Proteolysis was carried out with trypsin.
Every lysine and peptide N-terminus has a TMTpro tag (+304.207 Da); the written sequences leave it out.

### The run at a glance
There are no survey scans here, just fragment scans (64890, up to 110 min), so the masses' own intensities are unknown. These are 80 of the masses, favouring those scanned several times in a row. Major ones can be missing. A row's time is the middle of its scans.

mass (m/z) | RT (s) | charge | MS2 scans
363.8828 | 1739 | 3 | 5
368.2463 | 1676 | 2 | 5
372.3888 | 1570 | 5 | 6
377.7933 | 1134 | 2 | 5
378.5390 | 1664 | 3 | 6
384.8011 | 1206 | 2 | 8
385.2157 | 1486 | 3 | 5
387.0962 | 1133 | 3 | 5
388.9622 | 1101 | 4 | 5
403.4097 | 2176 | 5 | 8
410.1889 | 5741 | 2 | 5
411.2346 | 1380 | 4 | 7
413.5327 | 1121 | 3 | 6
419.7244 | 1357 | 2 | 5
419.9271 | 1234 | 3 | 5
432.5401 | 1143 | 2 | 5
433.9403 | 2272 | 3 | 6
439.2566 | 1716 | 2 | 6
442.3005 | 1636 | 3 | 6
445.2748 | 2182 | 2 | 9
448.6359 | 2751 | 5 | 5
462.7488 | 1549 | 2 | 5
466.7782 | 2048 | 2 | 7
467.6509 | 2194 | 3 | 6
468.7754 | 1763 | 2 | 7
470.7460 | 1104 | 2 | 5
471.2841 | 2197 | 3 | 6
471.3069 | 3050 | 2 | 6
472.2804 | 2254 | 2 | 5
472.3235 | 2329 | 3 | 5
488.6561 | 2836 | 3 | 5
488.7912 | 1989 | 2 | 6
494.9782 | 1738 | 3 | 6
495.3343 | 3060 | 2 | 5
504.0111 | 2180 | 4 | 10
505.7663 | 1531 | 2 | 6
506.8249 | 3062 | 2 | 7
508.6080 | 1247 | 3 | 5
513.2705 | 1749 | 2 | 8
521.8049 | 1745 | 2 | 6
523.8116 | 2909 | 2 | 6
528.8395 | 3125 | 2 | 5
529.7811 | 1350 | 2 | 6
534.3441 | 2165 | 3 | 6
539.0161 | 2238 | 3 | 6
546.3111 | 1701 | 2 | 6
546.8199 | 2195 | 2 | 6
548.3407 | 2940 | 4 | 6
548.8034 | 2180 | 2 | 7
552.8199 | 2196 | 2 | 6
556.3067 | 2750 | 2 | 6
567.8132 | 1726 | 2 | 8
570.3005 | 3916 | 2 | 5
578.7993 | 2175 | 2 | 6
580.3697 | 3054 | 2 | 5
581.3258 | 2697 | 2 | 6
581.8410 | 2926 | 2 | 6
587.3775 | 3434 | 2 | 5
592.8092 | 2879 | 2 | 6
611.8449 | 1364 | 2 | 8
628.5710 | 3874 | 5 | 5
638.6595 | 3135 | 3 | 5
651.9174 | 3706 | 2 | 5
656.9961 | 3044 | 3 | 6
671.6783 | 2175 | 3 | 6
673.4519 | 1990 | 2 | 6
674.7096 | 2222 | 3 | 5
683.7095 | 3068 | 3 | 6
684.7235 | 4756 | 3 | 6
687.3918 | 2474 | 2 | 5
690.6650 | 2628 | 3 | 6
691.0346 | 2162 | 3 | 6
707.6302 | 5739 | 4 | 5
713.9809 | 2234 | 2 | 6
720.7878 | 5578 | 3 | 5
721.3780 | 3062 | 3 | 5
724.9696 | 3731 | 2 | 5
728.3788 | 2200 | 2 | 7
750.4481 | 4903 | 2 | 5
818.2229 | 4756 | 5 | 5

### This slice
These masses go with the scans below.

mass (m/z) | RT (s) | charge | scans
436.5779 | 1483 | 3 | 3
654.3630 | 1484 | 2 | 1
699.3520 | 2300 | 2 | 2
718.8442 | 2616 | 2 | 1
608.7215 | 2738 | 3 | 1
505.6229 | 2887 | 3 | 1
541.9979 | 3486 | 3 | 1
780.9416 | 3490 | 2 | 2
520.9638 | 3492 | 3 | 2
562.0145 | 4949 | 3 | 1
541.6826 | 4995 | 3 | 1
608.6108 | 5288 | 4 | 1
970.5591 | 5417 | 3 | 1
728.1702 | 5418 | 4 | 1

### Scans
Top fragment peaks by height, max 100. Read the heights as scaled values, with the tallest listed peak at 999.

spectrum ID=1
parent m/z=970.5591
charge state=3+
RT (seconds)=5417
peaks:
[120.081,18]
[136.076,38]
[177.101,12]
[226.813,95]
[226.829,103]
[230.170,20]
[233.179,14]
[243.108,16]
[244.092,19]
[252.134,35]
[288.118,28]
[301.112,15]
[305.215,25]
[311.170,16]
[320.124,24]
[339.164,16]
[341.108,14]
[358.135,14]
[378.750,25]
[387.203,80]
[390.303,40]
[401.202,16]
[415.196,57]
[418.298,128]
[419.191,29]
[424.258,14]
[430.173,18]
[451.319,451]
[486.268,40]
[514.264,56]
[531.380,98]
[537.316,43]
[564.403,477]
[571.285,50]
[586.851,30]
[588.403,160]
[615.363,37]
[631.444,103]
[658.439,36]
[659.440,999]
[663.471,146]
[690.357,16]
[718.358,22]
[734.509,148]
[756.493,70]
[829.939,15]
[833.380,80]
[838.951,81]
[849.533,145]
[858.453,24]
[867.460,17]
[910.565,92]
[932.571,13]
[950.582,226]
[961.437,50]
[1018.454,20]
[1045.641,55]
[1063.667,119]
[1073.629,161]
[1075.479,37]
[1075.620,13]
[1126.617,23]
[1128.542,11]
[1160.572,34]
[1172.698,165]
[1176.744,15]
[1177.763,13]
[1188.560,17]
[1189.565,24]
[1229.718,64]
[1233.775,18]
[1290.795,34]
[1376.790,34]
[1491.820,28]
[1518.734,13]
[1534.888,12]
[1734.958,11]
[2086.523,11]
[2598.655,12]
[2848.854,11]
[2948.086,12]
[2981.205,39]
Putative IDs:
1. LIGAPPGYVGFDQGGLLTDAVIK: 0.99
Marked peaks: 451.319: y1+, 564.403: y2+, 663.471: y3+, 734.509: y4+, 849.533: y5+, 950.582: y6+, 1063.667: y7+, 1176.744: y8+, 1233.775: y9+, 1290.795: y10+, 418.298: b1+, 531.380: b2+, 588.403: b3+, 659.440: b4+, 756.493: b5+, 910.565: b7+, 1073.629: b8+, 1172.698: b9+, 1229.718: b10+, 1376.790: b11+, 1491.820: b12+, 932.571: y6-H2O+, 390.303: a1+, 631.444: a4+, 1045.641: a8+, 243.108: internal QGG, 244.092: internal DQ, 252.134: internal PPG, 288.118: internal TDA, 301.112: internal DQG, 320.124: internal GFD, 358.135: internal DQGG, 401.202: internal LTDA, 415.196: internal PPGY, 419.191: internal VGFD, 514.264: internal PPGYV, 571.285: internal PPGYVG, 120.081: immonium F, 136.076: immonium Y, 305.215: cleaved tag

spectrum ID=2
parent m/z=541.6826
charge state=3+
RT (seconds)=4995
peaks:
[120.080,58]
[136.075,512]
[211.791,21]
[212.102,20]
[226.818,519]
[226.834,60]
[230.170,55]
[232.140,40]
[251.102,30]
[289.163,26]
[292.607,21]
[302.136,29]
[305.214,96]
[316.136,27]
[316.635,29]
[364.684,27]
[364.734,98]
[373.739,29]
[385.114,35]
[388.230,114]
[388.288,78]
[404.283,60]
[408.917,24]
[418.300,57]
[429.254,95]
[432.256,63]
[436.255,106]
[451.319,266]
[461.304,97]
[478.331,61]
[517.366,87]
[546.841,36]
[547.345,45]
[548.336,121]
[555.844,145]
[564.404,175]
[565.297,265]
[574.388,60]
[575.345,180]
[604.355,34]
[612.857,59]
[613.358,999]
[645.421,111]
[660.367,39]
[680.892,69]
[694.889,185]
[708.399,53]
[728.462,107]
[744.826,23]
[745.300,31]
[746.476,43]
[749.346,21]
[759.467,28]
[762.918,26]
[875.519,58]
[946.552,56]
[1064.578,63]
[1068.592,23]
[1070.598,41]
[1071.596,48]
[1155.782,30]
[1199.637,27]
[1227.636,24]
Putative IDs:
1. LVGATEALLK: 0.99
Marked peaks: 451.319: y1+, 564.404: y2+, 418.300: b1+, 517.366: b2+, 574.388: b3+, 645.421: b4+, 746.476: b5+, 875.519: b6+, 946.552: b7+, 728.462: b5-H2O+, 305.214: cleaved tag

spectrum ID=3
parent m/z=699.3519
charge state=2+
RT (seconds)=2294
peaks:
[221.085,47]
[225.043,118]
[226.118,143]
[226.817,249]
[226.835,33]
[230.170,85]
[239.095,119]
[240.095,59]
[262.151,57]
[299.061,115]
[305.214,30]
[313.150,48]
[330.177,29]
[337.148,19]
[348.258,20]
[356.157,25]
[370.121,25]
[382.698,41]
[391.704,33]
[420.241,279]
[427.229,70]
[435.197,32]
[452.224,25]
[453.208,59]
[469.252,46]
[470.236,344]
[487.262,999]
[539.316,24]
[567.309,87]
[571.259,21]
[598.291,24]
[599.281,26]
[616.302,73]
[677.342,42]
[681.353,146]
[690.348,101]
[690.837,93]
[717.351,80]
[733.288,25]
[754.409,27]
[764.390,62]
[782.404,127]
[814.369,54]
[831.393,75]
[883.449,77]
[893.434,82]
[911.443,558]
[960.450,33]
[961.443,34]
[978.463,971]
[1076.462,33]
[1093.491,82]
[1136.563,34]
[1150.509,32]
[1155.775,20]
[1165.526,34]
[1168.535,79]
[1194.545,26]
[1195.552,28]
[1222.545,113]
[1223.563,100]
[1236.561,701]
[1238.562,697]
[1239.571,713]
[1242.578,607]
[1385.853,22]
Putative IDs:
1. DFNTEPQSR: 0.99
Marked peaks: 262.151: y2+, 487.262: y4+, 616.302: y5+, 717.351: y6+, 831.393: y7+, 978.463: y8+, 420.241: b1+, 567.309: b2+, 681.353: b3+, 782.404: b4+, 911.443: b5+, 1136.563: b7+, 469.252: y4-H2O+, 470.236: y4-NH3+, 598.291: y5-H2O+, 599.281: y5-NH3+, 814.369: y7-NH3+, 960.450: y8-H2O+, 961.443: y8-NH3+, 764.390: b4-H2O+, 893.434: b5-H2O+, 539.316: a2+, 754.409: a4+, 883.449: a5+, 690.348: parent-H2O++, 690.837: parent-NH3++, 226.118: internal PQ, 313.150: internal PQS, 305.214: cleaved tag

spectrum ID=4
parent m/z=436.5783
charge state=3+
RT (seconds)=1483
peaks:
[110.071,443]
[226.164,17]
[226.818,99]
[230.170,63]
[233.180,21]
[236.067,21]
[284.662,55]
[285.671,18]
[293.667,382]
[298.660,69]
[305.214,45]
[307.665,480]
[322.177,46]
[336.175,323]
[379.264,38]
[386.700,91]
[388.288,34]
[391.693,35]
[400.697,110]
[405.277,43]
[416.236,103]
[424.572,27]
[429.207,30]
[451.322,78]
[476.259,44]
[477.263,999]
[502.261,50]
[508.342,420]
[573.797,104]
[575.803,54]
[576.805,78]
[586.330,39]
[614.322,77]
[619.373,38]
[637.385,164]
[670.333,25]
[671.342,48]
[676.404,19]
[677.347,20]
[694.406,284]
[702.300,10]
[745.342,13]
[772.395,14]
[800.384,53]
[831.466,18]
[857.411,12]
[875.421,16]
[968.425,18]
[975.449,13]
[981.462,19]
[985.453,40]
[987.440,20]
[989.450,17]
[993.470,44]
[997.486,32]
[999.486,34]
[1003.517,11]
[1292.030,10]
Putative IDs:
1. GDHGEGK: 0.99
Marked peaks: 451.322: y1+, 226.164: y1++, 508.342: y2+, 637.385: y3+, 694.406: y4+, 831.466: y5+, 416.236: y5++, 477.263: b2+, 614.322: b3+, 307.665: b3++, 671.342: b4+, 336.175: b4++, 800.384: b5+, 400.697: b5++, 857.411: b6+, 429.207: b6++, 619.373: y3-H2O+, 298.660: b3-H2O++, 391.693: b5-H2O++, 586.330: a3+, 772.395: a5+, 110.071: immonium H, 305.214: cleaved tag

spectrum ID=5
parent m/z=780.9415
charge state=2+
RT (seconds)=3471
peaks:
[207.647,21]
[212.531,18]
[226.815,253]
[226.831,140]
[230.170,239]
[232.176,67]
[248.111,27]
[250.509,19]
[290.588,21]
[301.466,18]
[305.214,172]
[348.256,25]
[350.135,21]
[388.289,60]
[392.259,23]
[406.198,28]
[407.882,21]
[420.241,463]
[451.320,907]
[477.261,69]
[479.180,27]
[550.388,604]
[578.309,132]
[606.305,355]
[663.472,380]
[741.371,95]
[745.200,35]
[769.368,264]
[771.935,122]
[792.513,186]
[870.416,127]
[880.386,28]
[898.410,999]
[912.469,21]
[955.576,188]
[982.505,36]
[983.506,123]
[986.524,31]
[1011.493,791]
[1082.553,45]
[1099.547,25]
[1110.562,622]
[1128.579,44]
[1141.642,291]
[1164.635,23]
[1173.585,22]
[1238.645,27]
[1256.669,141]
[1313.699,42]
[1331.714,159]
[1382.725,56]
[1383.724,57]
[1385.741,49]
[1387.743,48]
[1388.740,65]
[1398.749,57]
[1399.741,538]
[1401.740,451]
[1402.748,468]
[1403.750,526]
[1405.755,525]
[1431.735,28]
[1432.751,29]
Putative IDs:
1. N(deam)GEYEIVK: 0.99
Marked peaks: 451.320: y1+, 550.388: y2+, 663.472: y3+, 792.513: y4+, 955.576: y5+, 1141.642: y7+, 420.241: b1+, 477.261: b2+, 606.305: b3+, 769.368: b4+, 898.410: b5+, 1011.493: b6+, 1110.562: b7+, 578.309: a3+, 741.371: a4+, 870.416: a5+, 983.506: a6+, 771.935: parent-H2O++, 350.135: internal GEY, 406.198: internal YEI, 479.180: internal GEYE, 305.214: cleaved tag

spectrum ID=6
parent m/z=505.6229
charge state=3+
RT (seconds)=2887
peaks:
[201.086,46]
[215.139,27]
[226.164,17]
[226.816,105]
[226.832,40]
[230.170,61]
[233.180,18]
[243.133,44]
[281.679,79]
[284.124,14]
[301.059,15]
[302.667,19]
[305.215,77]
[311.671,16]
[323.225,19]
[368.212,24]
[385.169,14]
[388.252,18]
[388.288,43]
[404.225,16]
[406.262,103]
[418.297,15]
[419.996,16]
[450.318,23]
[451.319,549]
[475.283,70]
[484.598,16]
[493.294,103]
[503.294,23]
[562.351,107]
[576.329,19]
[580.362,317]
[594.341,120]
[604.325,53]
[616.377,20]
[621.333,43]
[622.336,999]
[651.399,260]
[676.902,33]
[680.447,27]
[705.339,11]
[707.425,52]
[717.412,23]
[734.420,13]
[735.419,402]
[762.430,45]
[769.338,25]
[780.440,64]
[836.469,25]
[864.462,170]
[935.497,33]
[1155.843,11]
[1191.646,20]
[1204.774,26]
Putative IDs:
1. TSELEAEK: 0.99
Marked peaks: 451.319: y1+, 226.164: y1++, 580.362: y2+, 651.399: y3+, 780.440: y4+, 406.262: b1+, 493.294: b2+, 622.336: b3+, 735.419: b4+, 864.462: b5+, 935.497: b6+, 562.351: y2-H2O+, 281.679: y2-H2O++, 762.430: y4-H2O+, 475.283: b2-H2O+, 604.325: b3-H2O+, 717.412: b4-H2O+, 594.341: a3+, 707.425: a4+, 836.469: a5+, 201.086: internal EA, 215.139: internal EL-CO, 243.133: internal EL, 305.215: cleaved tag

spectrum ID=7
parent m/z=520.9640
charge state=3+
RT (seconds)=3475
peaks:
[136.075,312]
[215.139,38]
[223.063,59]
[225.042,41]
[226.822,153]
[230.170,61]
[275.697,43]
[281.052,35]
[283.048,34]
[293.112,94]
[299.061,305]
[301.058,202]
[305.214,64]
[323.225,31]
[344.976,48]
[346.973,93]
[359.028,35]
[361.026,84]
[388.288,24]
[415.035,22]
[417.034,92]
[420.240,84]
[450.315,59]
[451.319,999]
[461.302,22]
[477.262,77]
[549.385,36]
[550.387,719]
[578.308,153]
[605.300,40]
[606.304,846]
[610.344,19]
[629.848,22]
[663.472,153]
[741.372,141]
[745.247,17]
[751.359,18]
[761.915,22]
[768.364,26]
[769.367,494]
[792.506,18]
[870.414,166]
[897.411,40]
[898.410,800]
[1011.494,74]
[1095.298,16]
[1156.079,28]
Same neutral mass as scan 5, in a different charge state and at about the same time. Recurring here: scan 5's b3+, b4+, b5+, b6+, y1+, y2+, y3+ and y4+.
Putative IDs:
1. N(deam)GEYEIVK: 0.99
Marked peaks: 451.319: y1+, 550.387: y2+, 275.697: y2++, 663.472: y3+, 792.506: y4+, 420.240: b1+, 477.262: b2+, 606.304: b3+, 769.367: b4+, 898.410: b5+, 1011.494: b6+, 751.359: b4-H2O+, 578.308: a3+, 741.372: a4+, 870.414: a5+, 293.112: internal EY, 136.075: immonium Y, 305.214: cleaved tag

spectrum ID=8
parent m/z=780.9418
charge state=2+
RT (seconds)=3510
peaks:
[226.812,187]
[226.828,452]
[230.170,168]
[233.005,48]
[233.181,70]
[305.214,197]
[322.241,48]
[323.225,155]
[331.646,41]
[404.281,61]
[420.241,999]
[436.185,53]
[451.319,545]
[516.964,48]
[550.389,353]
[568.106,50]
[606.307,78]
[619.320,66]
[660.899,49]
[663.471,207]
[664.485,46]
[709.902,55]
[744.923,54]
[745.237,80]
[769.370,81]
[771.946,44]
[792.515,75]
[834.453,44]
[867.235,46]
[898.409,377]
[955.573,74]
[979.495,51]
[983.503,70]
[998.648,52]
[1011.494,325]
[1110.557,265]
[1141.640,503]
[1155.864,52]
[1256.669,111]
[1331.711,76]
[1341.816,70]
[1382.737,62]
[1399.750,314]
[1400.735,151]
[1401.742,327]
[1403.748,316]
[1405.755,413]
The same precursor as scan 5. Shared peaks include that scan's b6+, b7+, y1+, y2+, y3+, y4+, y5+ and y7+.
Putative IDs:
1. N(deam)GEYEIVK: 0.99
Marked peaks: 451.319: y1+, 550.389: y2+, 663.471: y3+, 792.515: y4+, 955.573: y5+, 1141.640: y7+, 420.241: b1+, 606.307: b3+, 769.370: b4+, 898.409: b5+, 1011.494: b6+, 1110.557: b7+, 983.503: a6+, 305.214: cleaved tag

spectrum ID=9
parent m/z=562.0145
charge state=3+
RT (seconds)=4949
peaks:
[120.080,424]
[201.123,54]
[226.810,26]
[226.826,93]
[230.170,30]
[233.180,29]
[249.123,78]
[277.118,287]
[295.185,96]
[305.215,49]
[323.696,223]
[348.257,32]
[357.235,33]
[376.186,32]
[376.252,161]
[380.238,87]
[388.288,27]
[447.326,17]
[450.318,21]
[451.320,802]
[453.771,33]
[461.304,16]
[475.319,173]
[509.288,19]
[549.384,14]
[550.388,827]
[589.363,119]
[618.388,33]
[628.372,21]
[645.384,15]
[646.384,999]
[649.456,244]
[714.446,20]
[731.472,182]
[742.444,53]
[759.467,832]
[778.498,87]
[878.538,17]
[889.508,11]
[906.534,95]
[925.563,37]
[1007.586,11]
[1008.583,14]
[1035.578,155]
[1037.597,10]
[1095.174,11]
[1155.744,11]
Putative IDs:
1. AVNGLFEVVK: 0.99
Marked peaks: 451.320: y1+, 550.388: y2+, 649.456: y3+, 778.498: y4+, 925.563: y5+, 376.252: b1+, 475.319: b2+, 589.363: b3+, 646.384: b4+, 759.467: b5+, 906.534: b6+, 1035.578: b7+, 628.372: b4-H2O+, 742.444: b5-NH3+, 889.508: b6-NH3+, 348.257: a1+, 447.326: a2+, 618.388: a4+, 731.472: a5+, 878.538: a6+, 1007.586: a7+, 249.123: internal FE-CO, 277.118: internal FE, 376.186: internal FEV, 120.080: immonium F, 305.215: cleaved tag, 1008.583: a7+ iso1

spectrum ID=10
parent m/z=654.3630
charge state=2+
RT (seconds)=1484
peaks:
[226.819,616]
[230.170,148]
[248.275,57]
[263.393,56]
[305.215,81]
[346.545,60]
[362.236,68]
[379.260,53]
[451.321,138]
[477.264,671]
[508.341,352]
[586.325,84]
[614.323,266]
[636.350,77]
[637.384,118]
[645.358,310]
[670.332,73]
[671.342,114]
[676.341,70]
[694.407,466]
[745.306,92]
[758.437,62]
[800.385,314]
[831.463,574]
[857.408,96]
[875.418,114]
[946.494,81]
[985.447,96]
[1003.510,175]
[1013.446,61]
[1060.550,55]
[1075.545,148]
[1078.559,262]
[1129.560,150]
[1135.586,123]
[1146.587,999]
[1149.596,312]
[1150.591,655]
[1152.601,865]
Same neutral mass as scan 4, in a different charge state and at about the same time. Shared peaks include that scan's b4+, b5+, b6+, y1+, y2+, y3+, y4+ and y5+.
Putative IDs:
1. GDHGEGK: 0.99
Marked peaks: 451.321: y1+, 508.341: y2+, 637.384: y3+, 694.407: y4+, 831.463: y5+, 946.494: y6+, 362.236: b1+, 477.264: b2+, 614.323: b3+, 671.342: b4+, 800.385: b5+, 857.408: b6+, 586.325: a3+, 645.358: parent-H2O++, 305.215: cleaved tag

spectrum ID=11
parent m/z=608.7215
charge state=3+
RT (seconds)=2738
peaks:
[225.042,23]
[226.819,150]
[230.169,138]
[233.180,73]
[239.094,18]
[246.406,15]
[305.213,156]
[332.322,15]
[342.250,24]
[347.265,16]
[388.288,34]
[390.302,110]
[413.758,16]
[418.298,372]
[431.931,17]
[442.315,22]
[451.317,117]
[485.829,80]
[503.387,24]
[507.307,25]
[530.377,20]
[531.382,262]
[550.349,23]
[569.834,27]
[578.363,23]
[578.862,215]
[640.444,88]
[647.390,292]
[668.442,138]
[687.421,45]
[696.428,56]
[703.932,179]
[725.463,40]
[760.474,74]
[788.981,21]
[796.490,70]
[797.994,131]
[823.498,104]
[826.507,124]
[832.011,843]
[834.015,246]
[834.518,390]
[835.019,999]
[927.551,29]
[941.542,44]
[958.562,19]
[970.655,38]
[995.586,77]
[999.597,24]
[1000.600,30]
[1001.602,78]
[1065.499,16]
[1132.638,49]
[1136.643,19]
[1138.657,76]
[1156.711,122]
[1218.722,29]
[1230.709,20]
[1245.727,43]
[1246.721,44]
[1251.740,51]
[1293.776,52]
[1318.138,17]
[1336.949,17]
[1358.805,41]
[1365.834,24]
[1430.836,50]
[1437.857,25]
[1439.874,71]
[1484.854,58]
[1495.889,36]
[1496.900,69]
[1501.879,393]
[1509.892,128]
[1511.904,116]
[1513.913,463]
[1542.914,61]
Putative IDs:
1. LLHGESKK: 0.99
Marked peaks: 451.317: y1+, 442.315: y2++, 970.655: y3+, 485.829: y3++, 550.349: y4++, 1156.711: y5+, 578.862: y5++, 1293.776: y6+, 647.390: y6++, 431.931: y6+++, 703.932: y7++, 418.298: b1+, 531.382: b2+, 668.442: b3+, 725.463: b4+, 941.542: b6+, 687.421: b7++, 390.302: a1+, 503.387: a2+, 640.444: a3+, 305.213: cleaved tag

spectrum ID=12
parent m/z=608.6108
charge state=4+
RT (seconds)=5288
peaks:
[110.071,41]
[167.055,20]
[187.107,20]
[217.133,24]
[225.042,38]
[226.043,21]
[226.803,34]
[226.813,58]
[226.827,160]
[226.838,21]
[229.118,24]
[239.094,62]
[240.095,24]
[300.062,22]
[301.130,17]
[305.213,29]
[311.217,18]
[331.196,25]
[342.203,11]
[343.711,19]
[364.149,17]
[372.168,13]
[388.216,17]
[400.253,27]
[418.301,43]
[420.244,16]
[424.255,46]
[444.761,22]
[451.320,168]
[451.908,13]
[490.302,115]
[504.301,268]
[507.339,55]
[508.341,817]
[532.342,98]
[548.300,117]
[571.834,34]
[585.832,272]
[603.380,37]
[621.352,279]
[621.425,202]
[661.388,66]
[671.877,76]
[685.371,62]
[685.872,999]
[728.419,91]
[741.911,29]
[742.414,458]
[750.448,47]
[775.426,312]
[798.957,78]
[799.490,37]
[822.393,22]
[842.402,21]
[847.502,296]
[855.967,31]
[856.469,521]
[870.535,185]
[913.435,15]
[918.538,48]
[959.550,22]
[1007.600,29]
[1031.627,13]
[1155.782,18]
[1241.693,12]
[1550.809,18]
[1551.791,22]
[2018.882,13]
Putative IDs:
1. INPGLAHYAEIIDVLGK: 0.99
Marked peaks: 451.320: y1+, 508.341: y2+, 621.425: y3+, 311.217: y3++, 418.301: b1+, 532.342: b2+, 870.535: b6+, 1007.600: b7+, 504.301: b7++, 585.832: b8++, 1241.693: b9+, 621.352: b9++, 685.872: b10++, 742.414: b11++, 798.957: b12++, 856.469: b13++, 229.118: internal ID, 301.130: internal HY, 342.203: internal IID, 364.149: internal YAE, 372.168: internal AHY, 110.071: immonium H, 305.213: cleaved tag

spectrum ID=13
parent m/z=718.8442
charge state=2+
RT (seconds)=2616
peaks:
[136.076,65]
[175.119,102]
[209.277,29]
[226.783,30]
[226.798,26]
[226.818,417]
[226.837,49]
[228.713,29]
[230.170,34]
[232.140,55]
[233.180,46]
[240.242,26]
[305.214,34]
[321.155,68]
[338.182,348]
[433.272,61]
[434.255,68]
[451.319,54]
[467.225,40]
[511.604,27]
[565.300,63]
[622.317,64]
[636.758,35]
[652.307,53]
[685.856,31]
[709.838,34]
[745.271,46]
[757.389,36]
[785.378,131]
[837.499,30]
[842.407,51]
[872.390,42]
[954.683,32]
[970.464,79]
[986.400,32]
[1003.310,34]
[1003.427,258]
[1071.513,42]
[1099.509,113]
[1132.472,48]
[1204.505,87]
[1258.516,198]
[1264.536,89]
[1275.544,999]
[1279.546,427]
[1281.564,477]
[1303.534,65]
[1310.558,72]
Putative IDs:
1. EMGYGQEYR: 0.99
Marked peaks: 175.119: y1+, 338.182: y2+, 467.225: y3+, 652.307: y5+, 872.390: y7+, 1003.427: y8+, 434.255: b1+, 565.300: b2+, 622.317: b3+, 785.378: b4+, 842.407: b5+, 970.464: b6+, 1099.509: b7+, 321.155: y2-NH3+, 986.400: y8-NH3+, 757.389: a4+, 1071.513: a7+, 709.838: parent-H2O++, 136.076: immonium Y, 305.214: cleaved tag

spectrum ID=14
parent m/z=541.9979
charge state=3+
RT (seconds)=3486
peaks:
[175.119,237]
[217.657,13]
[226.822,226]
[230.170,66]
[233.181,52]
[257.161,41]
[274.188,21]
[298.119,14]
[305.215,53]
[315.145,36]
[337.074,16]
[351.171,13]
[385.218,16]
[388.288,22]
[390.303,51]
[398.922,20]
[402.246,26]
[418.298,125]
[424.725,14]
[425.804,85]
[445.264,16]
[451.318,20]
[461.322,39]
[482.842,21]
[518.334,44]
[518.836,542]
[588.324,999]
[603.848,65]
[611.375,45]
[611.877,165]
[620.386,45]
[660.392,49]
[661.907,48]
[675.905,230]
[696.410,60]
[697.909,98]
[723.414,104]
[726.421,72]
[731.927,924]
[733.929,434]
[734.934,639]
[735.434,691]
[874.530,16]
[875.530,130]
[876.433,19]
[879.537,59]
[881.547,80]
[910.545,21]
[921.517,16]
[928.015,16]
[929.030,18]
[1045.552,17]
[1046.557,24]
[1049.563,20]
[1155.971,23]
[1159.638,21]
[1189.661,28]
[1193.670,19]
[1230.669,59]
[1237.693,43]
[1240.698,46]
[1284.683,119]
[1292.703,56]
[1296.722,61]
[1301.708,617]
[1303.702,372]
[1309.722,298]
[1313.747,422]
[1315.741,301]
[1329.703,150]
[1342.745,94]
Putative IDs:
1. IKADWQVR: 0.99
Marked peaks: 175.119: y1+, 274.188: y2+, 402.246: y3+, 588.324: y4+, 603.848: y7++, 418.298: b1+, 425.804: b2++, 461.322: b3++, 518.836: b4++, 611.877: b5++, 675.905: b6++, 257.161: y2-NH3+, 385.218: y3-NH3+, 1189.661: y7-NH3+, 390.303: a1+, 305.215: cleaved tag

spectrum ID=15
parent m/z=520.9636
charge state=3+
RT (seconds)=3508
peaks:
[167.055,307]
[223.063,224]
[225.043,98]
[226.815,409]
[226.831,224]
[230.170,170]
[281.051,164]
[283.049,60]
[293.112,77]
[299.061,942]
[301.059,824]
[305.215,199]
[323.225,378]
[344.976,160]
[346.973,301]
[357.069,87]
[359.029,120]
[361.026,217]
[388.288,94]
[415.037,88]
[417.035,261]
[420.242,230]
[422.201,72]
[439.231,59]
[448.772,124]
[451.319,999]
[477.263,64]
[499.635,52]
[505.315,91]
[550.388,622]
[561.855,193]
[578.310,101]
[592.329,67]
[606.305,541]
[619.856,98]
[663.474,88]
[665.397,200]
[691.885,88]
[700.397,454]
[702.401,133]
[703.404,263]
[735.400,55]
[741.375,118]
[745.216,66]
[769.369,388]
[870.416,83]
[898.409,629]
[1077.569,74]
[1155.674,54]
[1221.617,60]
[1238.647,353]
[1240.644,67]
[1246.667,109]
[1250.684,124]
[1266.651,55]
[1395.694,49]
The same neutral mass as scan 8, in a different charge state and at about the same time. The peaks in common include that scan's b1+, b3+, b4+, b5+, y1+, y2+ and y3+.
Putative IDs:
1. N(deam)GEYEIVK: 0.99
Marked peaks: 451.319: y1+, 550.388: y2+, 663.474: y3+, 420.242: b1+, 477.263: b2+, 606.305: b3+, 769.369: b4+, 898.409: b5+, 578.310: a3+, 741.375: a4+, 870.416: a5+, 305.215: cleaved tag

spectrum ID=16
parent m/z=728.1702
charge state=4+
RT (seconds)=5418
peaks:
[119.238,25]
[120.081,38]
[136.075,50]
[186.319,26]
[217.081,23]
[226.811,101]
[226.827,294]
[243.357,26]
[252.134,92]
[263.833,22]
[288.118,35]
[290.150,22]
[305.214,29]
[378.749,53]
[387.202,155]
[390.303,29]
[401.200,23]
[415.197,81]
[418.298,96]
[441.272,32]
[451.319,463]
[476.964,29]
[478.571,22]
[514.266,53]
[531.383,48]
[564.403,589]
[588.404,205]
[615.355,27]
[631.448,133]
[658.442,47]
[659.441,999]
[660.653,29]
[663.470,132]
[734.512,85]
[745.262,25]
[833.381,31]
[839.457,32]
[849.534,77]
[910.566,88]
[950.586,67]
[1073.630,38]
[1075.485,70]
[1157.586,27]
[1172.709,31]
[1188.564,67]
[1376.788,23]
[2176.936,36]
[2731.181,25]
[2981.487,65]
The same neutral mass as scan 1, in a different charge state and at about the same time. Shared peaks include that scan's b9+, b11+, y1+, y2+, y3+, y4+, y5+ and y6+.
Putative IDs:
1. LIGAPPGYVGFDQGGLLTDAVIK: 0.99
Marked peaks: 451.319: y1+, 564.403: y2+, 663.470: y3+, 734.512: y4+, 849.534: y5+, 950.586: y6+, 418.298: b1+, 531.383: b2+, 588.404: b3+, 659.441: b4+, 910.566: b7+, 1073.630: b8+, 1172.709: b9+, 1376.788: b11+, 390.303: a1+, 631.448: a4+, 217.081: internal TD, 252.134: internal PPG, 288.118: internal TDA, 401.200: internal LTDA, 415.197: internal PPGY, 514.266: internal PPGYV, 120.081: immonium F, 136.075: immonium Y, 305.214: cleaved tag

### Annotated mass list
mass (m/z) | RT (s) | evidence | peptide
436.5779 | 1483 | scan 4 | GDHGEGK
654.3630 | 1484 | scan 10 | GDHGEGK
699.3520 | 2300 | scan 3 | DFNTEPQSR
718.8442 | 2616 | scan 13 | EMGYGQEYR
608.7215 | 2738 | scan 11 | LLHGESKK
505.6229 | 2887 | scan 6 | TSELEAEK
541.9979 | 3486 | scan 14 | IKADWQVR
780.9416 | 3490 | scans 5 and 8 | N(deam)GEYEIVK
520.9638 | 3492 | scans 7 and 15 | N(deam)GEYEIVK
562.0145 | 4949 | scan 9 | AVNGLFEVVK
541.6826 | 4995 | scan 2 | LVGATEALLK
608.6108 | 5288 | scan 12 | INPGLAHYAEIIDVLGK
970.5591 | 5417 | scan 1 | LIGAPPGYVGFDQGGLLTDAVIK
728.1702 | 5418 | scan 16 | LIGAPPGYVGFDQGGLLTDAVIK